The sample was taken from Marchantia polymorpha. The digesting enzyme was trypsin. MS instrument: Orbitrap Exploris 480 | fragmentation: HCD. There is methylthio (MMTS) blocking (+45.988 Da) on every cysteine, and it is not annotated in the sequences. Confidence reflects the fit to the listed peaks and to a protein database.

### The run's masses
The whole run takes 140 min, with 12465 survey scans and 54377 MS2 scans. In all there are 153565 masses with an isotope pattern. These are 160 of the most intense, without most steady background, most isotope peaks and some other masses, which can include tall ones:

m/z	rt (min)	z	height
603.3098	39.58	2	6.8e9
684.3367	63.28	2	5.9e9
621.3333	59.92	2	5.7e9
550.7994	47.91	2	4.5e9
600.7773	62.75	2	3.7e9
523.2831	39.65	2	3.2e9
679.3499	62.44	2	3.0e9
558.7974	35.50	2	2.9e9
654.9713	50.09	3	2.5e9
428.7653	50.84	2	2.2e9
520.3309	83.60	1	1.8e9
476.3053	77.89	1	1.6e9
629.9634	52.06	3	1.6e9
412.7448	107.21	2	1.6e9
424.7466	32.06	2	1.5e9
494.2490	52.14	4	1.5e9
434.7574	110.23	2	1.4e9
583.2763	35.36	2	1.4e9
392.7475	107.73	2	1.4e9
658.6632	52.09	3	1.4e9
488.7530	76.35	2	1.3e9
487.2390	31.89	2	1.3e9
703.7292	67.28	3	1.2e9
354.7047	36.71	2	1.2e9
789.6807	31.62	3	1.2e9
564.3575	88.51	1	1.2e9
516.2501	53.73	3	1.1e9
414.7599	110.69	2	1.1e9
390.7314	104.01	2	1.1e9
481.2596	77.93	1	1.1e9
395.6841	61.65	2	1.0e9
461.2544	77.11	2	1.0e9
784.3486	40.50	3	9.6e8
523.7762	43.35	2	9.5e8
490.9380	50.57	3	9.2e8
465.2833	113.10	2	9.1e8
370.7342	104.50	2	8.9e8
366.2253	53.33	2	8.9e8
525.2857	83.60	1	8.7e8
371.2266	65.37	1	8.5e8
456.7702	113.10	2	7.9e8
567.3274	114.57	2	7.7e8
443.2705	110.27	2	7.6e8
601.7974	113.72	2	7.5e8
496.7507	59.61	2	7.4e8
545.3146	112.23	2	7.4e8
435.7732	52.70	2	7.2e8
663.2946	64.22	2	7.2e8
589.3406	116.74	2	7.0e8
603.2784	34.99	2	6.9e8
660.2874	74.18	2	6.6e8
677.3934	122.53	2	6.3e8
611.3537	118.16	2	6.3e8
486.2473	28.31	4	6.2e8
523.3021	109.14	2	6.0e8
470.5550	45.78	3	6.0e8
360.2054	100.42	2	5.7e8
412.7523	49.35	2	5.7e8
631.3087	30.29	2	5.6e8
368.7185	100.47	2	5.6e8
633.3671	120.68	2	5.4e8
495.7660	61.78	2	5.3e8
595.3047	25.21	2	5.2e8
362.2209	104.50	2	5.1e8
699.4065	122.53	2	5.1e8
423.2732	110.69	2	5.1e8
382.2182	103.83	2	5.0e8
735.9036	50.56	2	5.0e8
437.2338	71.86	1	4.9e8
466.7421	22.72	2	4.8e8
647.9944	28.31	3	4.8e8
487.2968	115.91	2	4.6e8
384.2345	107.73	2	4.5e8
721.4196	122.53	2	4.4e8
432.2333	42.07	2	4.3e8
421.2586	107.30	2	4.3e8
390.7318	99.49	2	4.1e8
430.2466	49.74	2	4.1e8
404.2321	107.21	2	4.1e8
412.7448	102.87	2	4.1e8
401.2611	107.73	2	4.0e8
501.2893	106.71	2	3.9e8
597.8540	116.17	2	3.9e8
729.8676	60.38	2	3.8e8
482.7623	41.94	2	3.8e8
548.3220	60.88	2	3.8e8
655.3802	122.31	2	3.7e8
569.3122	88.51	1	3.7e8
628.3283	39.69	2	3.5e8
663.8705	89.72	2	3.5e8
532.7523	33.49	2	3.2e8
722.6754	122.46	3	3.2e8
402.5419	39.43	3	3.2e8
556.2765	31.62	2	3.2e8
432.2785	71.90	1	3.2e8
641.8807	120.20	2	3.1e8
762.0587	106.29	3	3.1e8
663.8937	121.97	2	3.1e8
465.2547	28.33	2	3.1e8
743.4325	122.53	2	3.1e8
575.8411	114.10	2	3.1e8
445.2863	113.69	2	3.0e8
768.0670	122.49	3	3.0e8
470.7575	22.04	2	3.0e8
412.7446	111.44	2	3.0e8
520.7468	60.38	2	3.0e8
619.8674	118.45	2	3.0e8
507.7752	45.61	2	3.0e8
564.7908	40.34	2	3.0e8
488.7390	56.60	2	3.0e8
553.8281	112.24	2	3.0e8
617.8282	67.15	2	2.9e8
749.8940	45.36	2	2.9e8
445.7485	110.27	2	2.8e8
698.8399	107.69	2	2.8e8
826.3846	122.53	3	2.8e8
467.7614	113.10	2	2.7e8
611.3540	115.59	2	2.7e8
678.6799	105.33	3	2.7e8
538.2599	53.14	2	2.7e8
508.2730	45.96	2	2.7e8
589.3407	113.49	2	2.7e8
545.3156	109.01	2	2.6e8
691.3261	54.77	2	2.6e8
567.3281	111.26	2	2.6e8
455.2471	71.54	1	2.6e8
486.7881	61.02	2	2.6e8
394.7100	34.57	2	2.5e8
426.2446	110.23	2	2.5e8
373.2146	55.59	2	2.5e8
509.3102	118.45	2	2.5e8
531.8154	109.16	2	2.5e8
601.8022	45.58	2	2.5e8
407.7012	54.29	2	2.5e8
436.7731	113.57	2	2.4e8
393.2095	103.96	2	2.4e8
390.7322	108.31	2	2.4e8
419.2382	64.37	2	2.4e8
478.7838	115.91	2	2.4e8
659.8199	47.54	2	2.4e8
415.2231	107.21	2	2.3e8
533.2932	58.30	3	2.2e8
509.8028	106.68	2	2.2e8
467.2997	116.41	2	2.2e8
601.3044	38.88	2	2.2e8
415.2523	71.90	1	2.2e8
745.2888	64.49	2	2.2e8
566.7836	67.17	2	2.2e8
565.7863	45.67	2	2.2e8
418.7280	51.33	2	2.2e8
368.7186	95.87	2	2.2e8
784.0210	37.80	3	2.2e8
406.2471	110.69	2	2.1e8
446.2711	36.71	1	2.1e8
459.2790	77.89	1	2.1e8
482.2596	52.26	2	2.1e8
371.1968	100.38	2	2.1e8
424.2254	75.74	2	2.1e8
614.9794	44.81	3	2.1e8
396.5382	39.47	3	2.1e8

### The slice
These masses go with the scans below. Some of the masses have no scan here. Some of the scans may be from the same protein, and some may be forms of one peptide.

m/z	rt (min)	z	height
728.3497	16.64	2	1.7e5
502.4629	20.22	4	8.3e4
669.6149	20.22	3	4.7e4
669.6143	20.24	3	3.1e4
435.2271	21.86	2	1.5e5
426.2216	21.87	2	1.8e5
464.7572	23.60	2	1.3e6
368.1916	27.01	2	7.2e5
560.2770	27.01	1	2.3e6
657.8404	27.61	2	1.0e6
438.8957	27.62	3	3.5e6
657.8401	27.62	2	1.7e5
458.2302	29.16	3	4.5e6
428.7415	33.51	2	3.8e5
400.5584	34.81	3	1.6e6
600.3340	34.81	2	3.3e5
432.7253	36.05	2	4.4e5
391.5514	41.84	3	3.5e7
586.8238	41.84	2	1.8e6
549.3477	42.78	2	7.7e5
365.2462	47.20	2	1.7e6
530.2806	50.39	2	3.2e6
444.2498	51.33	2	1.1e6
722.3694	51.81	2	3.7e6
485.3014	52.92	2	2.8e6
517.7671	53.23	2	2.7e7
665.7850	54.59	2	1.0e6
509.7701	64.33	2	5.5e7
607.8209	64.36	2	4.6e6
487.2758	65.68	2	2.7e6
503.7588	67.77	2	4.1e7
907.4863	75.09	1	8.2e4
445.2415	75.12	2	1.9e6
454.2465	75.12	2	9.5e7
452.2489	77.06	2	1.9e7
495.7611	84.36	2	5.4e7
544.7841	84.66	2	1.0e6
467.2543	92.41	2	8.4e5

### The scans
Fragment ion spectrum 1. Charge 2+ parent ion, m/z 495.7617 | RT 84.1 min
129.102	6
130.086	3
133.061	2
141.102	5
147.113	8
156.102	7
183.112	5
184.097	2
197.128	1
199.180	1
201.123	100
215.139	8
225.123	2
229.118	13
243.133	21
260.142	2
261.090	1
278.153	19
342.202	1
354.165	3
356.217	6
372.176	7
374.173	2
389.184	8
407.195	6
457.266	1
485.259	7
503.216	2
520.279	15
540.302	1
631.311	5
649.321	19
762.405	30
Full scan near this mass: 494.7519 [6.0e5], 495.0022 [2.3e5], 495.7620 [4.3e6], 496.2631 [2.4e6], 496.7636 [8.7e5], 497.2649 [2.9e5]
Peptide candidates:
1. DIIELEMK, firm, 99%
Fragment annotation: 147.11 = y1, 278.15 = y2, 407.20 = y3, 520.28 = y4, 649.32 = y5, 762.41 = y6, 229.12 = b2, 342.20 = b3, 129.10 = y1-H2O, 130.09 = y1-NH3, 260.14 = y2-H2O, 389.18 = y3-H2O, 631.31 = y5-H2O, 201.12 = a2, 215.14 = int(IE-CO), 225.12 = int(IE-H2O), 243.13 = int(IE), 261.09 = int(EM), 354.17 = int(ELE-H2O), 356.22 = int(IIE), 372.18 = int(ELE), 374.17 = int(LEM), 485.26 = int(IELE), 503.22 = int(ELEM)

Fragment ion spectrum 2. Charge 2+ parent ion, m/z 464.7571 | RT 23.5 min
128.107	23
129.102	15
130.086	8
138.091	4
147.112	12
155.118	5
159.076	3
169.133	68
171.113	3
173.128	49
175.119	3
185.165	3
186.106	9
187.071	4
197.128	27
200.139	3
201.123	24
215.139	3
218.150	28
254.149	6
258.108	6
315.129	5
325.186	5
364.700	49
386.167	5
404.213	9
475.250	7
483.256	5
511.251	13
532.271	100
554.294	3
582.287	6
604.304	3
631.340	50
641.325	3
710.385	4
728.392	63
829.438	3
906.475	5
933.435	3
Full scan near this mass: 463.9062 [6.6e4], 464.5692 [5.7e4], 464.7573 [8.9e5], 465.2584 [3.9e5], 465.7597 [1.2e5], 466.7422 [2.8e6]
Peptide candidates:
1. VTPVGAGEAK, firm, 99%
Fragment annotation: 147.11 = y1, 218.15 = y2, 404.21 = y4, 475.25 = y5, 532.27 = y6, 631.34 = y7, 728.39 = y8, 364.70 = y8²⁺, 829.44 = y9, 201.12 = b2, 129.10 = y1-H2O, 130.09 = y1-NH3, 200.14 = y2-H2O, 710.39 = y8-H2O, 173.13 = a2, 159.08 = int(GE-CO), 169.13 = int(PV-CO), 187.07 = int(GE), 197.13 = int(PV), 254.15 = int(PVG), 258.11 = int(AGE), 315.13 = int(GAGE), 325.19 = int(PVGA), 511.25 = int(PVGAGE)

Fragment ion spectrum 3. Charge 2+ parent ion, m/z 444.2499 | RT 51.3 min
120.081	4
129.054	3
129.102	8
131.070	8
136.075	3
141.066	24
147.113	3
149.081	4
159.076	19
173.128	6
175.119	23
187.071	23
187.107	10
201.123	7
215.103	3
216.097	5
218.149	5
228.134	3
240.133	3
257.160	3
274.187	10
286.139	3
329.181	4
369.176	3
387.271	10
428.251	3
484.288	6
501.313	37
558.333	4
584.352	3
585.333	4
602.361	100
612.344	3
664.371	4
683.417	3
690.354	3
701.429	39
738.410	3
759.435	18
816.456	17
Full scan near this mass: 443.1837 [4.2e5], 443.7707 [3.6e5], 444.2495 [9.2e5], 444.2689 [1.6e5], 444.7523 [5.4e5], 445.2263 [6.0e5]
Peptide candidates:
1. ADVTNLVR, firm, 99%
Fragment annotation: 175.12 = y1, 274.19 = y2, 387.27 = y3, 501.31 = y4, 602.36 = y5, 701.43 = y6, 816.46 = y7, 187.07 = b2, 286.14 = b3, 257.16 = y2-NH3, 484.29 = y4-NH3, 584.35 = y5-H2O, 585.33 = y5-NH3, 683.42 = y6-H2O, 369.18 = b4-H2O, 159.08 = a2, 173.13 = int(VT-CO), 187.11 = int(DV-CO), 201.12 = int(VT), 215.10 = int(DV), 216.10 = int(TN), 228.13 = int(NL), 329.18 = int(TNL), 428.25 = int(VTNL)

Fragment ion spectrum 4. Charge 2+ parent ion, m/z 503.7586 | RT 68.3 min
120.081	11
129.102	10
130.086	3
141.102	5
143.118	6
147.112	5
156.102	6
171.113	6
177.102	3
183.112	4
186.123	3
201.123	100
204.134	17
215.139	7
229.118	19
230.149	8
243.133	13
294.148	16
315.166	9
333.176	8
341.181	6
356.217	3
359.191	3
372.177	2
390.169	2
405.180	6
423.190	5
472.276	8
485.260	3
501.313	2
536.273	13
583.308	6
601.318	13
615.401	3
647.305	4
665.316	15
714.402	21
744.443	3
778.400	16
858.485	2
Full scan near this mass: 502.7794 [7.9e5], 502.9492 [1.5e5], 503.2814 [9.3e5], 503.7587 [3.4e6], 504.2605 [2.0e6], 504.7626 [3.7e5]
Compared with scan 1, the neutral mass is about 15.99 Da heavier. Shared peaks include that scan's b2 and y1. Shifted by that mass: that scan's y2 to 294.15, y3 to 423.19, y4 to 536.27, y5 to 665.32, y6 to 778.40.
Peptide candidates:
1. DIIELEM[+15.9949]K, firm, 99%
Fragment annotation: 147.11 = y1, 294.15 = y2, 423.19 = y3, 536.27 = y4, 665.32 = y5, 778.40 = y6, 229.12 = b2, 129.10 = y1-H2O, 130.09 = y1-NH3, 230.15 = y2-CH4SO, 359.19 = y3-CH4SO, 405.18 = y3-H2O, 472.28 = y4-CH4SO, 601.32 = y5-CH4SO, 647.31 = y5-H2O, 714.40 = y6-CH4SO, 201.12 = a2, 215.14 = int(IE-CO), 243.13 = int(IE), 356.22 = int(IIE), 372.18 = int(ELE), 390.17 = int(LEM[+15.9949]), 485.26 = int(IELE)

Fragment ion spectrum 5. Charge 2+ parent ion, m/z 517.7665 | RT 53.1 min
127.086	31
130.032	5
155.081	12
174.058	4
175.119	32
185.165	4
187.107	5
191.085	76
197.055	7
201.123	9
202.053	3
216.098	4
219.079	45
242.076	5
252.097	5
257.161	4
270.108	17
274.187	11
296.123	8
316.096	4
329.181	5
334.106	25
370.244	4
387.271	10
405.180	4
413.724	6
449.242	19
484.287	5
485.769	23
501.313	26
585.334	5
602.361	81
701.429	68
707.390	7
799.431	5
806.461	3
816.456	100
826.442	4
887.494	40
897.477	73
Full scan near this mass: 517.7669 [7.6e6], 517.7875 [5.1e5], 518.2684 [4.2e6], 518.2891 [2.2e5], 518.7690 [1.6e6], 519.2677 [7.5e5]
Against scan 3, this peptide measures about 147.03 Da heavier. The peaks in common include scan 3's y1, y2, y3, y4, y5, y6 and y7. Moved by the same mass: scan 3's b2 to 334.11 (b3 here).
Peptide candidates:
1. M[+15.9949]ADVTNLVR, firm, 99%
Fragment annotation: 175.12 = y1, 274.19 = y2, 387.27 = y3, 501.31 = y4, 602.36 = y5, 701.43 = y6, 816.46 = y7, 887.49 = y8, 219.08 = b2, 334.11 = b3, 257.16 = y2-NH3, 370.24 = y3-NH3, 484.29 = y4-NH3, 585.33 = y5-NH3, 799.43 = y7-NH3, 155.08 = b2-CH4SO, 270.11 = b3-CH4SO, 316.10 = b3-H2O, 191.09 = a2, 485.77 = parent-CH4SO²⁺, 201.12 = int(VT), 216.10 = int(TN), 329.18 = int(TNL)

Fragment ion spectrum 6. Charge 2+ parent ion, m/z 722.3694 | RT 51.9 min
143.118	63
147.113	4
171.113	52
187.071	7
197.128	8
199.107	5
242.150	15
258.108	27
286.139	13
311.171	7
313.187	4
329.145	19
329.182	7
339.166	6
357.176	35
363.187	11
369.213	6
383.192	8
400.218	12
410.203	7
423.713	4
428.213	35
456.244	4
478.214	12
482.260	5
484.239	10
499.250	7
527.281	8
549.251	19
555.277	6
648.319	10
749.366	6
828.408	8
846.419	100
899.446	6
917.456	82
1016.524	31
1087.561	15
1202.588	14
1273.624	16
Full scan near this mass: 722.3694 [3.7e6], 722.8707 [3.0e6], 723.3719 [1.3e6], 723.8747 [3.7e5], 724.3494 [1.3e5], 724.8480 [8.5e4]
Peptide candidates:
1. AVADAVAPTVADSEK, firm, 99%
Fragment annotation: 147.11 = y1, 363.19 = y3, 478.21 = y4, 549.25 = y5, 648.32 = y6, 749.37 = y7, 846.42 = y8, 423.71 = y8²⁺, 917.46 = y9, 1016.52 = y10, 1087.56 = y11, 1202.59 = y12, 1273.62 = y13, 171.11 = b2, 242.15 = b3, 357.18 = b4, 428.21 = b5, 527.28 = b6, 828.41 = y8-H2O, 899.45 = y9-H2O, 339.17 = b4-H2O, 410.20 = b5-H2O, 143.12 = a2, 329.18 = a4, 400.22 = a5, 187.07 = int(AD), 199.11 = int(PT), 258.11 = int(ADA), 286.14 = int(VAD), 369.21 = int(VAPT), 484.24 = int(PTVAD)

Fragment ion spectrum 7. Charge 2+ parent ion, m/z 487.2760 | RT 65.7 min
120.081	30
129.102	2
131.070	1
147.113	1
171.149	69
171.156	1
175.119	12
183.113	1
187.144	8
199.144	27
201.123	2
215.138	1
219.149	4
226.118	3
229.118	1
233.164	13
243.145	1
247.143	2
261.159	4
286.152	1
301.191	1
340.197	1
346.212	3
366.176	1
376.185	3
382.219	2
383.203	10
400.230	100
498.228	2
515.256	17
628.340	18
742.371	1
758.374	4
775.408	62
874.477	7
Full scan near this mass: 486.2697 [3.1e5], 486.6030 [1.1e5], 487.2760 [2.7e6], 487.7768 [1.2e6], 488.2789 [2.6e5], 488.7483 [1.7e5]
Peptide candidates:
1. VVFLDPQR, firm, 99%
Fragment annotation: 175.12 = y1, 400.23 = y3, 515.26 = y4, 628.34 = y5, 775.41 = y6, 874.48 = y7, 199.14 = b2, 346.21 = b3, 286.15 = y2-NH3, 382.22 = y3-H2O, 383.20 = y3-NH3, 498.23 = y4-NH3, 171.15 = a2, 201.12 = int(LD-CO), 219.15 = int(VF-CO), 226.12 = int(PQ), 229.12 = int(LD), 233.16 = int(FL-CO), 247.14 = int(VF), 261.16 = int(FL), 376.19 = int(FLD), 120.08 = imm. F

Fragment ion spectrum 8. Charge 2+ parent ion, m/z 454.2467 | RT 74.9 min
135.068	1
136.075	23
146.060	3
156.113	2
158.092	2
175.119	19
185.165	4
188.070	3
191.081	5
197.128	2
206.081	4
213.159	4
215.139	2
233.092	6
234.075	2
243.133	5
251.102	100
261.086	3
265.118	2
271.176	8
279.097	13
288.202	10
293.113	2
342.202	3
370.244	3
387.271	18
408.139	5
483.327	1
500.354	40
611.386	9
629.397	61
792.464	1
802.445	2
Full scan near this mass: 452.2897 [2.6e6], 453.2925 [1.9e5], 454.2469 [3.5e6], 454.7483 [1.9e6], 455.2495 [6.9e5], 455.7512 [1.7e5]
Peptide candidates:
1. DYELVIR, firm, 99%
Fragment annotation: 175.12 = y1, 288.20 = y2, 387.27 = y3, 500.35 = y4, 629.40 = y5, 792.46 = y6, 279.10 = b2, 408.14 = b3, 158.09 = y1-NH3, 271.18 = y2-NH3, 370.24 = y3-NH3, 483.33 = y4-NH3, 611.39 = y5-H2O, 261.09 = b2-H2O, 251.10 = a2, 185.17 = int(LV-CO), 213.16 = int(LV), 215.14 = int(EL-CO), 243.13 = int(EL), 265.12 = int(YE-CO), 293.11 = int(YE), 342.20 = int(ELV), 136.08 = imm. Y

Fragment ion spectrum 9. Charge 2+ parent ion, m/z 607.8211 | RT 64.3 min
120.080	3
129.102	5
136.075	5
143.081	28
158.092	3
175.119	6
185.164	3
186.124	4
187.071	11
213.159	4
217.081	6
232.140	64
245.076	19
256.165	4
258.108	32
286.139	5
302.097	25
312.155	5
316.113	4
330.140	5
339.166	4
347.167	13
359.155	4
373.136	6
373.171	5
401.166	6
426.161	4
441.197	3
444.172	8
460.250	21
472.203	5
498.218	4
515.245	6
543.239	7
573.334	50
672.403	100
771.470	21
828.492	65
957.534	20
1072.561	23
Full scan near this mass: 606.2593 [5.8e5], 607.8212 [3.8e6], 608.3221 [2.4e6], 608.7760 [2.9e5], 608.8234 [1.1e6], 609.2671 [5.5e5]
Peptide candidates:
1. AADEGVVIIDGR, firm, 99%
Fragment annotation: 175.12 = y1, 232.14 = y2, 347.17 = y3, 460.25 = y4, 573.33 = y5, 672.40 = y6, 771.47 = y7, 828.49 = y8, 957.53 = y9, 1072.56 = y10, 143.08 = b2, 258.11 = b3, 444.17 = b5, 543.24 = b6, 158.09 = y1-NH3, 330.14 = y3-NH3, 426.16 = b5-H2O, 515.25 = a6, 185.16 = int(VI-CO), 187.07 = int(AD), 213.16 = int(VI), 217.08 = int(DE-CO), 245.08 = int(DE), 256.17 = int(GVV), 286.14 = int(EGV), 302.10 = int(DEG), 316.11 = int(ADE), 373.14 = int(ADEG), 401.17 = int(DEGV)

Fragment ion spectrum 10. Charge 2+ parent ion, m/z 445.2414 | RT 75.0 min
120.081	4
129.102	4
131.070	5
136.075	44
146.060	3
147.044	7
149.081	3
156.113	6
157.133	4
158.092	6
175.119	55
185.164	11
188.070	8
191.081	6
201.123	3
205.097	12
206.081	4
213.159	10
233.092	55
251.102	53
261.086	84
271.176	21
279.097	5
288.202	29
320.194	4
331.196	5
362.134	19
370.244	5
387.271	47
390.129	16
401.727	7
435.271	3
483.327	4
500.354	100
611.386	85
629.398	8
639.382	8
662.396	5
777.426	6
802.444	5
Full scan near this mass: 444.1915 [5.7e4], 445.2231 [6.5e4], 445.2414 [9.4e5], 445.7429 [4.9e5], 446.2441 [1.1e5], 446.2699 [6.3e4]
Against scan 8, the neutral mass is about 18.01 Da lighter. Recurring here: scan 8's b2, y1, y2, y3 and y4. Moved by the same mass: that scan's b3 to 390.13, y5 to 611.39.
Peptide candidates:
1. DYE[-18.0106]LVIR, tentative, 55%
2. D[-18.0106]YELVIR, speculative, 35%
Fragment annotation (first sequence): 175.12 = y1, 288.20 = y2, 387.27 = y3, 500.35 = y4, 611.39 = y5, 279.10 = b2, 390.13 = b3, 158.09 = y1-NH3, 271.18 = y2-NH3, 370.24 = y3-NH3, 483.33 = y4-NH3, 261.09 = b2-H2O, 251.10 = a2, 362.13 = a3, 185.16 = int(LV-CO), 213.16 = int(LV), 136.08 = imm. Y

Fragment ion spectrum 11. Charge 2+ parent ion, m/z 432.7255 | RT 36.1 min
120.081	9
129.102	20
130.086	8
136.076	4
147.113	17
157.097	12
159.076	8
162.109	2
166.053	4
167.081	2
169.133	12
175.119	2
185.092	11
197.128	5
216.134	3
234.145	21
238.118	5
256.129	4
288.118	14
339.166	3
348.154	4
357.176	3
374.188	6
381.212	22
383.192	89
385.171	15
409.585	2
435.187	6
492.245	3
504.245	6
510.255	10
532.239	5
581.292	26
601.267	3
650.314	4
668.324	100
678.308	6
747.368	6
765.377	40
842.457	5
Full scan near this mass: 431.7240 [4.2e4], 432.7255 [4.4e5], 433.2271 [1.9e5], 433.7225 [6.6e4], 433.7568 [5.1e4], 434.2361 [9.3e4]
Peptide candidates:
1. VPSAEFSK, firm, 99%
Fragment annotation: 147.11 = y1, 234.15 = y2, 381.21 = y3, 510.26 = y4, 581.29 = y5, 668.32 = y6, 765.38 = y7, 383.19 = y7²⁺, 197.13 = b2, 129.10 = y1-H2O, 130.09 = y1-NH3, 216.13 = y2-H2O, 492.25 = y4-H2O, 650.31 = y6-H2O, 747.37 = y7-H2O, 374.19 = y7-H2O²⁺, 169.13 = a2, 157.10 = int(PS-CO), 159.08 = int(SA), 167.08 = int(PS-H2O), 185.09 = int(PS), 238.12 = int(PSA-H2O), 256.13 = int(PSA), 288.12 = int(SAE), 348.15 = int(AEF), 385.17 = int(PSAE), 435.19 = int(SAEF), 532.24 = int(PSAEF), 120.08 = imm. F

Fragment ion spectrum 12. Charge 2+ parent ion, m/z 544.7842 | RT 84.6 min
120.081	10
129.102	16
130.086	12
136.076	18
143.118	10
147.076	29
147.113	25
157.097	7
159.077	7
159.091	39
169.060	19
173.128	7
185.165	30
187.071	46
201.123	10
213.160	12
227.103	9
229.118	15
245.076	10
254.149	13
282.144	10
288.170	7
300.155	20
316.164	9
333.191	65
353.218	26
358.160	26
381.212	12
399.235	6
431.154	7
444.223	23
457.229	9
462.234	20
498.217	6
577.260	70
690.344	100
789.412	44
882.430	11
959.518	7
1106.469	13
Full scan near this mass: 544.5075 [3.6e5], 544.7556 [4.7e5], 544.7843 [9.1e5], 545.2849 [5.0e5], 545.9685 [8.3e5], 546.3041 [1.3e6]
Peptide candidates:
1. EGLVIDEWK, firm, 99%
Fragment annotation: 147.11 = y1, 333.19 = y2, 462.23 = y3, 577.26 = y4, 690.34 = y5, 789.41 = y6, 959.52 = y8, 187.07 = b2, 300.16 = b3, 129.10 = y1-H2O, 130.09 = y1-NH3, 316.16 = y2-NH3, 444.22 = y3-H2O, 169.06 = b2-H2O, 282.14 = b3-H2O, 381.21 = b4-H2O, 159.08 = a2, 185.17 = int(LV-CO), 201.12 = int(ID-CO), 213.16 = int(LV), 229.12 = int(ID), 245.08 = int(DE), 358.16 = int(IDE), 431.15 = int(DEW), 457.23 = int(VIDE), 159.09 = imm. W

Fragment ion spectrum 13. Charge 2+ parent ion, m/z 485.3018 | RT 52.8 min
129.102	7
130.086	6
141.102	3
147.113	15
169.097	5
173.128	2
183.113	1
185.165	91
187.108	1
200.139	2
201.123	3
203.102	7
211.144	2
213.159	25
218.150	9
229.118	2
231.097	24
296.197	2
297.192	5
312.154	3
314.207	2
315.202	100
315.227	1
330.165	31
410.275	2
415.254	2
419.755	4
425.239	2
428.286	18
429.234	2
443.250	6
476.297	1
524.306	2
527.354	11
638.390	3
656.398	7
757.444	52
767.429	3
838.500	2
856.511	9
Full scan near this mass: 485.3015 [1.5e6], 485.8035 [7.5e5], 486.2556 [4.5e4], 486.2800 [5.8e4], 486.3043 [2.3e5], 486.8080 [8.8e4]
Peptide candidates:
1. IVTEVLPAK, firm, 99%
Fragment annotation: 147.11 = y1, 218.15 = y2, 315.20 = y3, 428.29 = y4, 527.35 = y5, 656.40 = y6, 757.44 = y7, 856.51 = y8, 213.16 = b2, 314.21 = b3, 443.25 = b4, 129.10 = y1-H2O, 130.09 = y1-NH3, 200.14 = y2-H2O, 201.12 = y2-NH3, 297.19 = y3-H2O, 410.28 = y4-H2O, 638.39 = y6-H2O, 838.50 = y8-H2O, 419.76 = y8-H2O²⁺, 296.20 = b3-H2O, 425.24 = b4-H2O, 524.31 = b5-H2O, 185.17 = a2, 415.25 = a4, 476.30 = parent-H2O²⁺, 141.10 = int(PA-CO), 169.10 = int(PA), 203.10 = int(TE-CO), 211.14 = int(LP), 229.12 = int(EV), 231.10 = int(TE), 312.15 = int(VTE-H2O), 330.17 = int(VTE), 429.23 = int(VTEV)

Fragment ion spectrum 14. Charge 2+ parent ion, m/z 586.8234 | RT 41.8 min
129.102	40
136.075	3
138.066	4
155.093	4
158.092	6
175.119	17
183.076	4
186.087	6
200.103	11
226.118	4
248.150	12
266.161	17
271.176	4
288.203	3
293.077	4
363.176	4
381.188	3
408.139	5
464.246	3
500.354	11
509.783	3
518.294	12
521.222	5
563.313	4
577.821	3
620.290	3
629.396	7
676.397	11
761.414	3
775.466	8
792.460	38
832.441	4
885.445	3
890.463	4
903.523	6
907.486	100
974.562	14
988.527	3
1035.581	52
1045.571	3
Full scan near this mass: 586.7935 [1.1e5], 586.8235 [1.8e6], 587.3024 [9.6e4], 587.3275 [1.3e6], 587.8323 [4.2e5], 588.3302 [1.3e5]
Compared with scan 8, this peptide measures about 265.15 Da heavier. Shared peaks include scan 8's y1, y2, y4, y5 and y6.
Peptide candidates:
1. HKDYELVIR, firm, 99%
Fragment annotation: 175.12 = y1, 288.20 = y2, 500.35 = y4, 629.40 = y5, 792.46 = y6, 907.49 = y7, 1035.58 = y8, 518.29 = y8²⁺, 266.16 = b2, 381.19 = b3, 885.45 = b7, 158.09 = y1-NH3, 271.18 = y2-NH3, 890.46 = y7-NH3, 509.78 = y8-NH3²⁺, 248.15 = b2-H2O, 363.18 = b3-H2O, 577.82 = parent-H2O²⁺, 408.14 = int(DYE), 521.22 = int(DYEL), 136.08 = imm. Y
Probably mixed in: AQAQVLVTTSR/2 at m/z 587.33, with 200.10 = b2, 464.25 = y4, 563.31 = y5, 676.40 = y6, 775.47 = y7, 903.52 = y8, 974.56 = y9

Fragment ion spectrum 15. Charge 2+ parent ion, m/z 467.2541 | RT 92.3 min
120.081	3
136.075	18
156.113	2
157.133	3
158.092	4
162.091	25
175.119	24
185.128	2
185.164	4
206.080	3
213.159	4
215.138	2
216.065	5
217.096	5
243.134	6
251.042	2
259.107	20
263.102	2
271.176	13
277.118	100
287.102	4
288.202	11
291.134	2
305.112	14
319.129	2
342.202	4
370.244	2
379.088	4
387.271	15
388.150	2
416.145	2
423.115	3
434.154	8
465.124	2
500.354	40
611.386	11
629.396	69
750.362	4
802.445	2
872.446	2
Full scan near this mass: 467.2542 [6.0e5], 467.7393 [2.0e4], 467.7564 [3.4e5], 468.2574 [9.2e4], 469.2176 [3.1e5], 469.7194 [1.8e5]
Against scan 8, this peptide measures about 26.01 Da heavier. Recurring here: that scan's y1, y2, y3, y4 and y5. Moved by the same mass: that scan's b2 to 305.11, b3 to 434.15.
Peptide candidates:
1. [+26.0157]-DYELVIR, fair, 80%
2. another sequence or form, speculative, 20%
Fragment annotation: 175.12 = y1, 288.20 = y2, 387.27 = y3, 500.35 = y4, 629.40 = y5, 305.11 = b2, 434.15 = b3, 158.09 = y1-NH3, 271.18 = y2-NH3, 370.24 = y3-NH3, 611.39 = y5-H2O, 287.10 = b2-H2O, 416.15 = b3-H2O, 277.12 = a2, 185.16 = int(LV-CO), 213.16 = int(LV), 215.14 = int(EL-CO), 243.13 = int(EL), 342.20 = int(ELV), 136.08 = imm. Y

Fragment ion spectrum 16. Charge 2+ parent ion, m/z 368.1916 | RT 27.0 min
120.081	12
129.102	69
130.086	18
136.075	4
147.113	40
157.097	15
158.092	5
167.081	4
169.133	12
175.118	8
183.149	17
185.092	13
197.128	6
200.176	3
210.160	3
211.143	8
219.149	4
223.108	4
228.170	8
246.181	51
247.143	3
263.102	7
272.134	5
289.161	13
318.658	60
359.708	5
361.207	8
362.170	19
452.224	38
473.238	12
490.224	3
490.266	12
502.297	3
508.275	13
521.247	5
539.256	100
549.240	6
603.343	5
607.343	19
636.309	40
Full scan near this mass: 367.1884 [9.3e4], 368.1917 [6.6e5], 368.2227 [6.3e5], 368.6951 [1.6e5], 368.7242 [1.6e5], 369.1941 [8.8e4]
Peptide candidates:
1. VPSYGGR, firm, 99%
Fragment annotation: 175.12 = y1, 289.16 = y3, 452.22 = y4, 539.26 = y5, 636.31 = y6, 318.66 = y6²⁺, 197.13 = b2, 158.09 = y1-NH3, 272.13 = y3-NH3, 521.25 = y5-H2O, 169.13 = a2, 157.10 = int(PS-CO), 167.08 = int(PS-H2O), 185.09 = int(PS), 136.08 = imm. Y

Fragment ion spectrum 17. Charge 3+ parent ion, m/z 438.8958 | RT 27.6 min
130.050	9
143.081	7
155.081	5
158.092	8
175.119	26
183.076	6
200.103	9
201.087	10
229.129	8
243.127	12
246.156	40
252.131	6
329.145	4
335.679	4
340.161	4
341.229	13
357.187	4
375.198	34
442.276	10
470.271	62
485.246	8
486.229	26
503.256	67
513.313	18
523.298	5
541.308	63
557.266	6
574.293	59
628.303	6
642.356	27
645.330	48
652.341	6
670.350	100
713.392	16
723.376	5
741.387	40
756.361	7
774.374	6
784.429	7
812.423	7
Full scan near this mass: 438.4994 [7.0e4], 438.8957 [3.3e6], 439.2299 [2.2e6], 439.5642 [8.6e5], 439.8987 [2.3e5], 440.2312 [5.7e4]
Peptide candidates:
1. RLAEAEAAQEAR, firm, 99%
Fragment annotation: 175.12 = y1, 246.16 = y2, 375.20 = y3, 503.26 = y4, 252.13 = y4²⁺, 574.29 = y5, 645.33 = y6, 774.37 = y7, 341.23 = b3, 470.27 = b4, 541.31 = b5, 670.35 = b6, 335.68 = b6²⁺, 741.39 = b7, 812.42 = b8, 158.09 = y1-NH3, 229.13 = y2-NH3, 357.19 = y3-H2O, 485.25 = y4-H2O, 486.23 = y4-NH3, 243.13 = y4-H2O²⁺, 557.27 = y5-NH3, 628.30 = y6-NH3, 756.36 = y7-H2O, 523.30 = b5-H2O, 652.34 = b6-H2O, 723.38 = b7-H2O, 442.28 = a4, 513.31 = a5, 642.36 = a6, 713.39 = a7, 784.43 = a8, 143.08 = int(AA), 183.08 = int(AE-H2O), 200.10 = int(AQ), 201.09 = int(AE), 329.15 = int(AQE)

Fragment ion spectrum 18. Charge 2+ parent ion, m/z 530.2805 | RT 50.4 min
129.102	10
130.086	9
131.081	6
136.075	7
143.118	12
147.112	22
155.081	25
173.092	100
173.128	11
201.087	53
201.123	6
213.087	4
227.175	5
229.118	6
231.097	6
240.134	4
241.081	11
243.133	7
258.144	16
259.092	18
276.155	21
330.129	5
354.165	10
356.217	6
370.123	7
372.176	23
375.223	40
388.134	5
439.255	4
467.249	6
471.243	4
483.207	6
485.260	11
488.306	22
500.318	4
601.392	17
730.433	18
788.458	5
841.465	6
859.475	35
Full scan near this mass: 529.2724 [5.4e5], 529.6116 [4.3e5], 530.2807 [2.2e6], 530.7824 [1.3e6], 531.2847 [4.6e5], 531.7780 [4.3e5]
Peptide candidates:
1. AEEELIVEK, firm, 99%
Fragment annotation: 147.11 = y1, 276.16 = y2, 375.22 = y3, 488.31 = y4, 601.39 = y5, 730.43 = y6, 859.48 = y7, 201.09 = b2, 330.13 = b3, 129.10 = y1-H2O, 130.09 = y1-NH3, 258.14 = y2-H2O, 841.47 = y7-H2O, 173.09 = a2, 201.12 = int(VE-CO), 227.18 = int(LI), 229.12 = int(VE), 231.10 = int(EE-CO), 241.08 = int(EE-H2O), 243.13 = int(EL), 259.09 = int(EE), 354.17 = int(EEL-H2O), 356.22 = int(ELI), 370.12 = int(EEE-H2O), 372.18 = int(EEL), 388.13 = int(EEE), 485.26 = int(EELI)

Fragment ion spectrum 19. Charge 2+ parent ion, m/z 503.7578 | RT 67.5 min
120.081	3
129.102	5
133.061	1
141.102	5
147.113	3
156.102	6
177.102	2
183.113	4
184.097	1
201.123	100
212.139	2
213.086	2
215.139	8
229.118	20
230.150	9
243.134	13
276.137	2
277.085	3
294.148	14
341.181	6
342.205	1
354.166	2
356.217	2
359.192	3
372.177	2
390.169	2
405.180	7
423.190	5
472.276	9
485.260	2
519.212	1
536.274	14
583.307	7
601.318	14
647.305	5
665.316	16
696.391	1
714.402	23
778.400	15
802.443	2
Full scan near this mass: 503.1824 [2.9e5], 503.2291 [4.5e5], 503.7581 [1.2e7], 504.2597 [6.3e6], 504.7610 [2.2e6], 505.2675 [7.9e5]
Same precursor as scan 4. Shared peaks include that scan's b2, y1, y2, y3, y4, y5 and y6.
Peptide candidates:
1. DIIELEM[+15.9949]K, firm, 99%
Fragment annotation: 147.11 = y1, 294.15 = y2, 423.19 = y3, 536.27 = y4, 665.32 = y5, 778.40 = y6, 229.12 = b2, 342.21 = b3, 129.10 = y1-H2O, 230.15 = y2-CH4SO, 276.14 = y2-H2O, 359.19 = y3-CH4SO, 405.18 = y3-H2O, 472.28 = y4-CH4SO, 601.32 = y5-CH4SO, 647.31 = y5-H2O, 714.40 = y6-CH4SO, 201.12 = a2, 215.14 = int(IE-CO), 243.13 = int(IE), 277.09 = int(EM[+15.9949]), 354.17 = int(ELE-H2O), 356.22 = int(IIE), 372.18 = int(ELE), 390.17 = int(LEM[+15.9949]), 485.26 = int(IELE), 519.21 = int(ELEM[+15.9949])

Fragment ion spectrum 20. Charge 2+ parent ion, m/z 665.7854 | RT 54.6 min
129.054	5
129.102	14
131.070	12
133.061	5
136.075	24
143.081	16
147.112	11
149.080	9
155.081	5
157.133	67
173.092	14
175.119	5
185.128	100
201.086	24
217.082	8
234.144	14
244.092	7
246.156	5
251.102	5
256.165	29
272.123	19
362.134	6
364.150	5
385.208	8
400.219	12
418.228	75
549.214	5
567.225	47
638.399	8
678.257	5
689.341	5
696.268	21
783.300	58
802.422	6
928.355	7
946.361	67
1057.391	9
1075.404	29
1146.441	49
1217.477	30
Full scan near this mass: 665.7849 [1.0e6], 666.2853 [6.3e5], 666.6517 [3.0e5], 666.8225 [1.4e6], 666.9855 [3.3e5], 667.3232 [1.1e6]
Peptide candidates:
1. IAAEYSECPSSK, firm, 99%
Fragment annotation: 147.11 = y1, 234.14 = y2, 418.23 = y4, 567.23 = y5, 696.27 = y6, 783.30 = y7, 946.36 = y8, 1075.40 = y9, 1146.44 = y10, 1217.48 = y11, 185.13 = b2, 256.17 = b3, 385.21 = b4, 129.10 = y1-H2O, 400.22 = y4-H2O, 549.21 = y5-H2O, 678.26 = y6-H2O, 928.36 = y8-H2O, 1057.39 = y9-H2O, 157.13 = a2, 143.08 = int(AA), 173.09 = int(AE-CO), 201.09 = int(AE), 217.08 = int(SE), 251.10 = int(YS), 272.12 = int(AAE), 364.15 = int(AEY), 136.08 = imm. Y

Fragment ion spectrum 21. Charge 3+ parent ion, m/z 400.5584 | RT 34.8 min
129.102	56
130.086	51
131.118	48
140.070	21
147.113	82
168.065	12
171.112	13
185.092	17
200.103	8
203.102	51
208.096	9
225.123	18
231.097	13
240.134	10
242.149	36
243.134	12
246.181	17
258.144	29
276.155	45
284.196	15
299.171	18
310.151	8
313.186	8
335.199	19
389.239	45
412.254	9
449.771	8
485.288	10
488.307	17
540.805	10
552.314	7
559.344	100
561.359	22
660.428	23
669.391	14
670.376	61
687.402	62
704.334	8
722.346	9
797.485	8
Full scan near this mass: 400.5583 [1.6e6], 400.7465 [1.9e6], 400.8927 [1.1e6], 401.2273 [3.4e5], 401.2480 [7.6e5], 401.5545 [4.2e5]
Peptide candidates:
1. TEATHVTTLVK, firm, 99%
Fragment annotation: 147.11 = y1, 246.18 = y2, 561.36 = y5, 660.43 = y6, 797.49 = y7, 449.77 = y8²⁺, 485.29 = y9²⁺, 231.10 = b2, 129.10 = y1-H2O, 130.09 = y1-NH3, 540.81 = y10-H2O²⁺, 722.35 = b7-H2O, 203.10 = a2, 310.15 = int(ATH)

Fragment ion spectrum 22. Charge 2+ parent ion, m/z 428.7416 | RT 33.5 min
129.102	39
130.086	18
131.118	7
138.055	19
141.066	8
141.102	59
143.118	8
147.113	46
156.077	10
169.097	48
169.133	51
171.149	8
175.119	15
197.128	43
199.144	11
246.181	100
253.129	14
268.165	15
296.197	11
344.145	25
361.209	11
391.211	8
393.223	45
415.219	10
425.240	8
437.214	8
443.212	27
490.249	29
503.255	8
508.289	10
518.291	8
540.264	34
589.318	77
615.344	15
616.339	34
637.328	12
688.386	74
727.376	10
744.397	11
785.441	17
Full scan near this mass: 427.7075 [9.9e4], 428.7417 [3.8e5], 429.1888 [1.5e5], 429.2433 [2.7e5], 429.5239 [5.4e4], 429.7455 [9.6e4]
Peptide candidates:
1. APVVEDVK, firm, 99%
Fragment annotation: 147.11 = y1, 246.18 = y2, 361.21 = y3, 490.25 = y4, 589.32 = y5, 688.39 = y6, 785.44 = y7, 393.22 = y7²⁺, 169.10 = b2, 268.17 = b3, 129.10 = y1-H2O, 130.09 = y1-NH3, 141.10 = a2, 169.13 = int(PV-CO), 171.15 = int(VV-CO), 197.13 = int(PV), 199.14 = int(VV), 296.20 = int(PVV), 344.15 = int(VED), 425.24 = int(PVVE), 443.21 = int(VVED), 540.26 = int(PVVED)

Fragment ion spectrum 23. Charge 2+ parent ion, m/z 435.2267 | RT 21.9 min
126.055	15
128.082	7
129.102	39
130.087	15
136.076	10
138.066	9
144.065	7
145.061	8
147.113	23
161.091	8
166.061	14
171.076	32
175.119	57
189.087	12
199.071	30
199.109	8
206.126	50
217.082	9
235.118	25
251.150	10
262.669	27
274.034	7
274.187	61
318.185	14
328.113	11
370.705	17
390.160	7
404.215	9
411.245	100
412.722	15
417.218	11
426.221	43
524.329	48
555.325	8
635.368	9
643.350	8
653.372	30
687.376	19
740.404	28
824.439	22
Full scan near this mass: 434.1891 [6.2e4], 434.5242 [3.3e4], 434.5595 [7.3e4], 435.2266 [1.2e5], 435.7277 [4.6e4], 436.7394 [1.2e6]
Peptide candidates:
1. ESELHVR, firm, 99%
Fragment annotation: 175.12 = y1, 274.19 = y2, 411.25 = y3, 524.33 = y4, 262.67 = y4²⁺, 653.37 = y5, 740.40 = y6, 370.71 = y6²⁺, 217.08 = b2, 635.37 = y5-H2O, 318.19 = y5-H2O²⁺, 199.07 = b2-H2O, 328.11 = b3-H2O, 189.09 = a2, 426.22 = parent-H2O²⁺, 251.15 = int(LH)

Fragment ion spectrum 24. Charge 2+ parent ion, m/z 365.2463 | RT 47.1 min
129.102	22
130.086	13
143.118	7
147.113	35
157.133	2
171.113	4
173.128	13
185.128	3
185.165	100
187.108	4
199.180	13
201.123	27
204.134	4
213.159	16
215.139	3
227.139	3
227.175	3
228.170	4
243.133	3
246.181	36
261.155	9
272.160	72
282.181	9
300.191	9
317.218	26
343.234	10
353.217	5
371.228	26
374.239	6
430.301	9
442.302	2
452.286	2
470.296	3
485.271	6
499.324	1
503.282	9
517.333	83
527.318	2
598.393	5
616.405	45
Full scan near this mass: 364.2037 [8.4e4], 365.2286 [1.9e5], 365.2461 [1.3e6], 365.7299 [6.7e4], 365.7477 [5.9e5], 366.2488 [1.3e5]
Peptide candidates:
1. IVSLAVK, firm, 99%
Fragment annotation: 147.11 = y1, 246.18 = y2, 317.22 = y3, 430.30 = y4, 517.33 = y5, 616.41 = y6, 213.16 = b2, 300.19 = b3, 129.10 = y1-H2O, 130.09 = y1-NH3, 228.17 = y2-H2O, 499.32 = y5-H2O, 598.39 = y6-H2O, 282.18 = b3-H2O, 185.17 = a2, 143.12 = int(AV-CO), 157.13 = int(LA-CO), 171.11 = int(AV), 173.13 = int(SL-CO), 185.13 = int(LA), 187.11 = int(VS), 201.12 = int(SL), 272.16 = int(SLA), 371.23 = int(VSLA)

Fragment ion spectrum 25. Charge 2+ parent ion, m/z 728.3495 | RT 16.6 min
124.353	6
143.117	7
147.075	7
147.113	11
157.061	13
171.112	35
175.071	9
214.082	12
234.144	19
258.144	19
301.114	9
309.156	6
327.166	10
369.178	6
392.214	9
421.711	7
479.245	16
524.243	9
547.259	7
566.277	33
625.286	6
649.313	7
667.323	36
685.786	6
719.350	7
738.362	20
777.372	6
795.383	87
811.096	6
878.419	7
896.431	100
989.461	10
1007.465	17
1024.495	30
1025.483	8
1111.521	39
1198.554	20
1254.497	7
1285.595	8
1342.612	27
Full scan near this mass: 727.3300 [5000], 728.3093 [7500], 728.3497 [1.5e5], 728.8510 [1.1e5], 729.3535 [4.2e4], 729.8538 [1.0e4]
Peptide candidates:
1. IGSSSQTGATSSGTSK, firm, 99%
Fragment annotation: 147.11 = y1, 234.14 = y2, 392.21 = y4, 479.25 = y5, 566.28 = y6, 667.32 = y7, 738.36 = y8, 795.38 = y9, 896.43 = y10, 1024.50 = y11, 1111.52 = y12, 1198.55 = y13, 1285.60 = y14, 1342.61 = y15, 171.11 = b2, 258.14 = b3, 649.31 = y7-H2O, 777.37 = y9-H2O, 878.42 = y10-H2O, 1007.47 = y11-NH3, 547.26 = y12-H2O²⁺, 327.17 = b4-H2O, 143.12 = a2, 719.35 = parent-H2O²⁺, 147.08 = int(SS-CO), 157.06 = int(SS-H2O), 175.07 = int(SS)

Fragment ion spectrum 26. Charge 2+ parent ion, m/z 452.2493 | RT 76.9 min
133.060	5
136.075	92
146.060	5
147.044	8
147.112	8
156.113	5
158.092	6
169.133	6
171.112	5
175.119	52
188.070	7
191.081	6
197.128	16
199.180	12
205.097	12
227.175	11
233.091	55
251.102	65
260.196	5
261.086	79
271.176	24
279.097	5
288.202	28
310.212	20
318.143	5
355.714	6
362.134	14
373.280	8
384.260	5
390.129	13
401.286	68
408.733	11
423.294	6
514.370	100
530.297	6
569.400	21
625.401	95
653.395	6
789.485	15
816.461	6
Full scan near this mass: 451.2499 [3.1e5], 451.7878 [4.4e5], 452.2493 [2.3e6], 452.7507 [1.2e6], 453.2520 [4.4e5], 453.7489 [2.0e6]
Peptide candidates:
1. [+42.0106]-M[+15.9949]AELLLR, firm, 99%
Fragment annotation: 175.12 = y1, 288.20 = y2, 401.29 = y3, 514.37 = y4, 261.09 = b2, 390.13 = b3, 158.09 = y1-NH3, 271.18 = y2-NH3, 384.26 = y3-NH3, 625.40 = y5-H2O, 233.09 = a2, 362.13 = a3, 199.18 = int(LL-CO), 227.18 = int(LL)
Probably mixed in: IGYPVLIK/2 at m/z 451.79, with 147.11 = y1, 171.11 = b2, 260.20 = y2, 373.28 = y3, 530.30 = b5, 569.40 = y5, 789.49 = y7

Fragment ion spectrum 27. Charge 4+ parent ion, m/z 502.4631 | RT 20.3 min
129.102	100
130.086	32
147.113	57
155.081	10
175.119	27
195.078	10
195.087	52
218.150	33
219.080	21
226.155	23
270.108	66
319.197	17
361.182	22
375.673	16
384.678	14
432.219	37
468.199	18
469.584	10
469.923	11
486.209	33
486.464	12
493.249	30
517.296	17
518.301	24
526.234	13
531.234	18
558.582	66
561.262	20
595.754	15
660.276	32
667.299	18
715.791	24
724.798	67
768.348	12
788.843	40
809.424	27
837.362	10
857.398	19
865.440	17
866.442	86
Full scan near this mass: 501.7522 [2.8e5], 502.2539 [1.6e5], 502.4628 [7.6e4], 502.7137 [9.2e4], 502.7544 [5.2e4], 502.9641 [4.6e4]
Peptide candidates:
1. M[+15.9949]ADPKEEEQRDDDAGER, firm, 99%
Fragment annotation: 175.12 = y1, 361.18 = y3, 432.22 = y4, 531.23 = y9²⁺, 595.75 = y10²⁺, 660.28 = y11²⁺, 724.80 = y12²⁺, 788.84 = y13²⁺, 526.23 = y13³⁺, 558.58 = y14³⁺, 219.08 = b2, 715.79 = y12-H2O²⁺, 155.08 = b2-CH4SO, 270.11 = b3-CH4SO, 486.46 = parent-CH4SO⁴⁺
Probably mixed in: HGGSFPTTAK/2 at m/z 501.75, with 147.11 = y1, 195.09 = b2, 218.15 = y2, 319.20 = y3, 486.21 = b5, 517.30 = y5, 865.44 = y9

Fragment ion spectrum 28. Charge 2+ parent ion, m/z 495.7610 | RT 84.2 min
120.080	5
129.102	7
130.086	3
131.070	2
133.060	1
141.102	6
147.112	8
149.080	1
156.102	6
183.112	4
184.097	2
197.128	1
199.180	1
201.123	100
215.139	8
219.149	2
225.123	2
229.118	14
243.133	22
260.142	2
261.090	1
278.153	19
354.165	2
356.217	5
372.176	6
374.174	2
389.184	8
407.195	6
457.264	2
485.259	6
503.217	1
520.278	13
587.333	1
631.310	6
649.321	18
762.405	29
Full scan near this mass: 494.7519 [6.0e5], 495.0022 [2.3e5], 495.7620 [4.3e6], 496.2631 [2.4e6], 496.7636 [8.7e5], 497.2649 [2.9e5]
Same precursor as scan 1 and at about the same time. The peaks in common include that scan's b2, y1, y2, y3, y4, y5 and y6.
Peptide candidates:
1. DIIELEMK, firm, 99%
Fragment annotation: 147.11 = y1, 278.15 = y2, 407.20 = y3, 520.28 = y4, 649.32 = y5, 762.41 = y6, 229.12 = b2, 129.10 = y1-H2O, 130.09 = y1-NH3, 260.14 = y2-H2O, 389.18 = y3-H2O, 631.31 = y5-H2O, 201.12 = a2, 215.14 = int(IE-CO), 225.12 = int(IE-H2O), 243.13 = int(IE), 261.09 = int(EM), 354.17 = int(ELE-H2O), 356.22 = int(IIE), 372.18 = int(ELE), 374.17 = int(LEM), 485.26 = int(IELE), 503.22 = int(ELEM)

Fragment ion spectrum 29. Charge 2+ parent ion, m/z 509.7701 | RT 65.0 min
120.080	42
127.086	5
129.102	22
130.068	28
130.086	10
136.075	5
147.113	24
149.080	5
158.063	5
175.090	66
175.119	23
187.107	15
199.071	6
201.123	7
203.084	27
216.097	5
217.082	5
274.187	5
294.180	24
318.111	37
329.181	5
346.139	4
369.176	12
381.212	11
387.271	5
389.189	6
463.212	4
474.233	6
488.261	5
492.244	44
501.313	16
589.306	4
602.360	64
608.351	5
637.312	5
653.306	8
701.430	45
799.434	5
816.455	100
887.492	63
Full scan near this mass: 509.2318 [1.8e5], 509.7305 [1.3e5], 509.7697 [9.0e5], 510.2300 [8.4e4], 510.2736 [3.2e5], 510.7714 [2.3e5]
Relative to scan 5, this peptide measures about 15.99 Da lighter. The peaks in common include scan 5's y1, y2, y3, y4, y5, y6, y7 and y8. Shifted by that mass: that scan's b2 to 203.08, b3 to 318.11.
Peptide candidates:
1. MADVTNLVR, firm, 99%
Fragment annotation: 175.12 = y1, 274.19 = y2, 387.27 = y3, 501.31 = y4, 602.36 = y5, 701.43 = y6, 816.46 = y7, 887.49 = y8, 203.08 = b2, 318.11 = b3, 799.43 = y7-NH3, 175.09 = a2, 201.12 = int(VT), 216.10 = int(TN), 329.18 = int(TNL)

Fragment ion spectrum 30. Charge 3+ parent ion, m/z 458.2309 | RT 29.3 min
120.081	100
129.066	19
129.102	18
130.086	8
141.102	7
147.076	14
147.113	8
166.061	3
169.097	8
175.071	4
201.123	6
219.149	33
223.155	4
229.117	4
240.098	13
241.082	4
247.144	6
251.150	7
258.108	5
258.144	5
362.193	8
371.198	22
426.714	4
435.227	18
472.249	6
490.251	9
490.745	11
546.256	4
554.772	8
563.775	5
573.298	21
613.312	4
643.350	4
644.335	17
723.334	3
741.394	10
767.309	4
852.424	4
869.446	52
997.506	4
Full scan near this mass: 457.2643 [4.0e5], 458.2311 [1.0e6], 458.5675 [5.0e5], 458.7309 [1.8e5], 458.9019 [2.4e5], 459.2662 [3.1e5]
Peptide candidates:
1. FVEQPERPNEK, firm, 99%
Fragment annotation: 147.11 = y1, 643.35 = y5, 869.45 = y7, 435.23 = y7²⁺, 997.51 = y8, 563.78 = y9²⁺, 613.31 = y10²⁺, 247.14 = b2, 129.10 = y1-H2O, 130.09 = y1-NH3, 258.14 = y2-H2O, 852.42 = y7-NH3, 426.71 = y7-NH3²⁺, 490.25 = y8-H2O²⁺, 490.75 = y8-NH3²⁺, 554.77 = y9-H2O²⁺, 219.15 = a2, 201.12 = int(VE-CO), 229.12 = int(VE), 240.10 = int(EQ-H2O), 258.11 = int(EQ), 120.08 = imm. F

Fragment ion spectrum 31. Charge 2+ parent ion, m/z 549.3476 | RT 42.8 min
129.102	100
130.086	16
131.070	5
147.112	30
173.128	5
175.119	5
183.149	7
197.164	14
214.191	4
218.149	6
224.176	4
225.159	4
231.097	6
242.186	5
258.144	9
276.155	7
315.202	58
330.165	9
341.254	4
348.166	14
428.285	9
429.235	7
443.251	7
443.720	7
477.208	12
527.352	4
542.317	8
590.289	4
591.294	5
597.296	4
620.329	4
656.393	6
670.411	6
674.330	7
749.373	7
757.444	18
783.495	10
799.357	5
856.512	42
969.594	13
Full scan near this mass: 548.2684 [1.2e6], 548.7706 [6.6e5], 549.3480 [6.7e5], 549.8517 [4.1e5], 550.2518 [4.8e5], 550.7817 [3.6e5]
Relative to scan 13, this peptide measures about 128.09 Da heavier. Shared peaks include scan 13's y1, y2, y3, y4, y5, y6, y7 and y8. Moved by the same mass: that scan's b2 to 341.25 (b3 here).
Peptide candidates:
1. KIVTEVLPAK, firm, 99%
Fragment annotation: 147.11 = y1, 218.15 = y2, 315.20 = y3, 428.29 = y4, 527.35 = y5, 656.39 = y6, 757.44 = y7, 856.51 = y8, 969.59 = y9, 242.19 = b2, 341.25 = b3, 670.41 = b6, 783.50 = b7, 129.10 = y1-H2O, 130.09 = y1-NH3, 224.18 = b2-H2O, 225.16 = b2-NH3, 214.19 = a2, 231.10 = int(TE), 330.17 = int(VTE), 429.24 = int(VTEV), 443.25 = int(IVTE)

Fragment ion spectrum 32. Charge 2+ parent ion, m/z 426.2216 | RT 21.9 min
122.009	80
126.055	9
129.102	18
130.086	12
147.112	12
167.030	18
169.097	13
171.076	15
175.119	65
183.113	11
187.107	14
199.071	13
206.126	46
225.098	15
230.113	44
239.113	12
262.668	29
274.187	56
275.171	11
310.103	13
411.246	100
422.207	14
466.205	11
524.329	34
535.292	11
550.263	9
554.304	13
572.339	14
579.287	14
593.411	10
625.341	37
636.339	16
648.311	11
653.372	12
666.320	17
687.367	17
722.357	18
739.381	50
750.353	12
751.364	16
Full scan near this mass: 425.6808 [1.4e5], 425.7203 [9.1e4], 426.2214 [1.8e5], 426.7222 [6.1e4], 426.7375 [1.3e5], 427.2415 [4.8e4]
Compared with scan 23, the neutral mass is about 18.01 Da lighter. The peaks in common include scan 23's y1, y2, y3, y4, y4²⁺ and y5. Moved by the same mass: scan 23's b2 to 199.07.
Peptide candidates:
1. ES[-18.0106]ELHVR, tentative, 50%
2. E[-18.0106]SELHVR, speculative, 35%
Fragment annotation (first sequence): 175.12 = y1, 274.19 = y2, 411.25 = y3, 524.33 = y4, 262.67 = y4²⁺, 653.37 = y5, 199.07 = b2, 636.34 = y5-NH3, 310.10 = b3-H2O, 171.08 = a2

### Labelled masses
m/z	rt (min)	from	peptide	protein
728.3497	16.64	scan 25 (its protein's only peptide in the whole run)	IGSSSQTGATSSGTSK	Uncharacterized protein (A0A176VUG9) (rests on one peptide)
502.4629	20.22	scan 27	M[+15.9949]ADPKEEEQRDDDAGER	MI domain-containing protein (A0A176VIT2)
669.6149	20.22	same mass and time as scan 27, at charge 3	M[+15.9949]ADPKEEEQRDDDAGER	MI domain-containing protein (A0A176VIT2)
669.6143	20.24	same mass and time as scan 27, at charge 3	M[+15.9949]ADPKEEEQRDDDAGER	MI domain-containing protein (A0A176VIT2)
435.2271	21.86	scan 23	ESELHVR	MI domain-containing protein (A0A176VIT2)
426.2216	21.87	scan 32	ES[-18.0106]ELHVR (site uncertain)	MI domain-containing protein (A0A176VIT2)
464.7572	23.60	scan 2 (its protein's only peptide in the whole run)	VTPVGAGEAK	Hyaluronan/mRNA-binding protein domain-containing protein (A0AAF6BKG1) (rests on one peptide)
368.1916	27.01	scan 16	VPSYGGR	MI domain-containing protein (A0A176VIT2)
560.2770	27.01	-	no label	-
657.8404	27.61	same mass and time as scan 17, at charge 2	RLAEAEAAQEAR	MSP domain-containing protein (A0AAF6B1M1)
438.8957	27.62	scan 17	RLAEAEAAQEAR	MSP domain-containing protein (A0AAF6B1M1)
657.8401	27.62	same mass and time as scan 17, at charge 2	RLAEAEAAQEAR	MSP domain-containing protein (A0AAF6B1M1)
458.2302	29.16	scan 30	FVEQPERPNEK	MSP domain-containing protein (A0AAF6B1M1)
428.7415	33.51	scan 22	APVVEDVK	RNA helicase (A0AAF6BGS3)
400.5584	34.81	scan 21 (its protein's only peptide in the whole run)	TEATHVTTLVK	Protein kinase domain-containing protein (A0A176VVC7) (rests on one peptide)
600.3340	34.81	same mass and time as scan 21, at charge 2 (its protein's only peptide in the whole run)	TEATHVTTLVK	Protein kinase domain-containing protein (A0A176VVC7) (rests on one peptide)
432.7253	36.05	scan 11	VPSAEFSK	Peptidyl-prolyl cis-trans isomerase (A0A176WEJ2)
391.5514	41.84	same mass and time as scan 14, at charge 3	HKDYELVIR	Biotin carboxyl carrier protein of acetyl-CoA carboxylase (A0A176VSK0)
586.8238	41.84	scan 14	HKDYELVIR	Biotin carboxyl carrier protein of acetyl-CoA carboxylase (A0A176VSK0)
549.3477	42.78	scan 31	KIVTEVLPAK	peptide-methionine (S)-S-oxide reductase (A0A176WK50)
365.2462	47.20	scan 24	IVSLAVK	MSP domain-containing protein (A0AAF6B1M1)
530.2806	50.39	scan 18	AEEELIVEK	CCHC-type domain-containing protein (A0A176VII6)
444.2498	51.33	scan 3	ADVTNLVR	Biotin carboxyl carrier protein of acetyl-CoA carboxylase (A0A176VSK0)
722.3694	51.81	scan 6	AVADAVAPTVADSEK	Equilibrative nucleoside transporter (A0A176VID0)
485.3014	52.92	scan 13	IVTEVLPAK	peptide-methionine (S)-S-oxide reductase (A0A176WK50)
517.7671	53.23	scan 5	M[+15.9949]ADVTNLVR	Biotin carboxyl carrier protein of acetyl-CoA carboxylase (A0A176VSK0)
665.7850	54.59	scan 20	IAAEYSECPSSK	Peptidyl-prolyl cis-trans isomerase (A0A176WEJ2)
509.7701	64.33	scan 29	MADVTNLVR	Biotin carboxyl carrier protein of acetyl-CoA carboxylase (A0A176VSK0)
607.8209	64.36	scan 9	AADEGVVIIDGR	CCHC-type domain-containing protein (A0A176VII6)
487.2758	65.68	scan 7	VVFLDPQR	MSP domain-containing protein (A0AAF6B1M1)
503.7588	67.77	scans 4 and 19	DIIELEM[+15.9949]K	Biotin carboxyl carrier protein of acetyl-CoA carboxylase (A0A176VSK0)
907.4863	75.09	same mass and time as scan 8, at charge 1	DYELVIR	Biotin carboxyl carrier protein of acetyl-CoA carboxylase (A0A176VSK0)
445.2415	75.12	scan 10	DYE[-18.0106]LVIR (site uncertain)	Biotin carboxyl carrier protein of acetyl-CoA carboxylase (A0A176VSK0)
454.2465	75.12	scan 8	DYELVIR	Biotin carboxyl carrier protein of acetyl-CoA carboxylase (A0A176VSK0)
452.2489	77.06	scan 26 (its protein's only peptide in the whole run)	[+42.0106]-M[+15.9949]AELLLR	Phosphoglycerate mutase (A0A176VTR8) (rests on one peptide)
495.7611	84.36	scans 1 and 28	DIIELEMK	Biotin carboxyl carrier protein of acetyl-CoA carboxylase (A0A176VSK0)
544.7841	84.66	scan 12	EGLVIDEWK	MSP domain-containing protein (A0AAF6B1M1)
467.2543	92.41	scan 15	[+26.0157]-DYELVIR (uncertain)	Biotin carboxyl carrier protein of acetyl-CoA carboxylase (A0A176VSK0), if the peptide is right

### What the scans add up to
- Scans 1, 3, 4, 5, 8, 10, 14, 19, 28 and 29: 5 peptides of Biotin carboxyl carrier protein of acetyl-CoA carboxylase (AXG93_369s1080, A0A176VSK0). These scans cover residues 174-182 and 188-204 of its 344 residues. Scan 15 may belong here too.
- Scans 7, 12, 17, 24 and 30: 5 peptides of MSP domain-containing protein (Mp_3g16880, A0AAF6B1M1). These scans cover residues 139-149, 157-163, 188-195, 207-218 and 233-241 of its 258 residues.
- Scans 9 and 18: 2 peptides of CCHC-type domain-containing protein (AXG93_154s1990, A0A176VII6). These scans cover residues 111-131 of its 544 residues.
- Scans 11 and 20: 2 peptides of Peptidyl-prolyl cis-trans isomerase (AXG93_1502s1110, A0A176WEJ2). These scans cover residues 77-96 of its 145 residues.
- Scans 13 and 31: 2 peptides of peptide-methionine (S)-S-oxide reductase (AXG93_1913s1250, A0A176WK50). These scans cover residues 229-238 of its 275 residues.
- Scans 16, 23, 27 and 32: 3 peptides of MI domain-containing protein (AXG93_2964s1260, A0A176VIT2). These scans cover residues 273-279, 304-310 and 336-352 of its 1434 residues.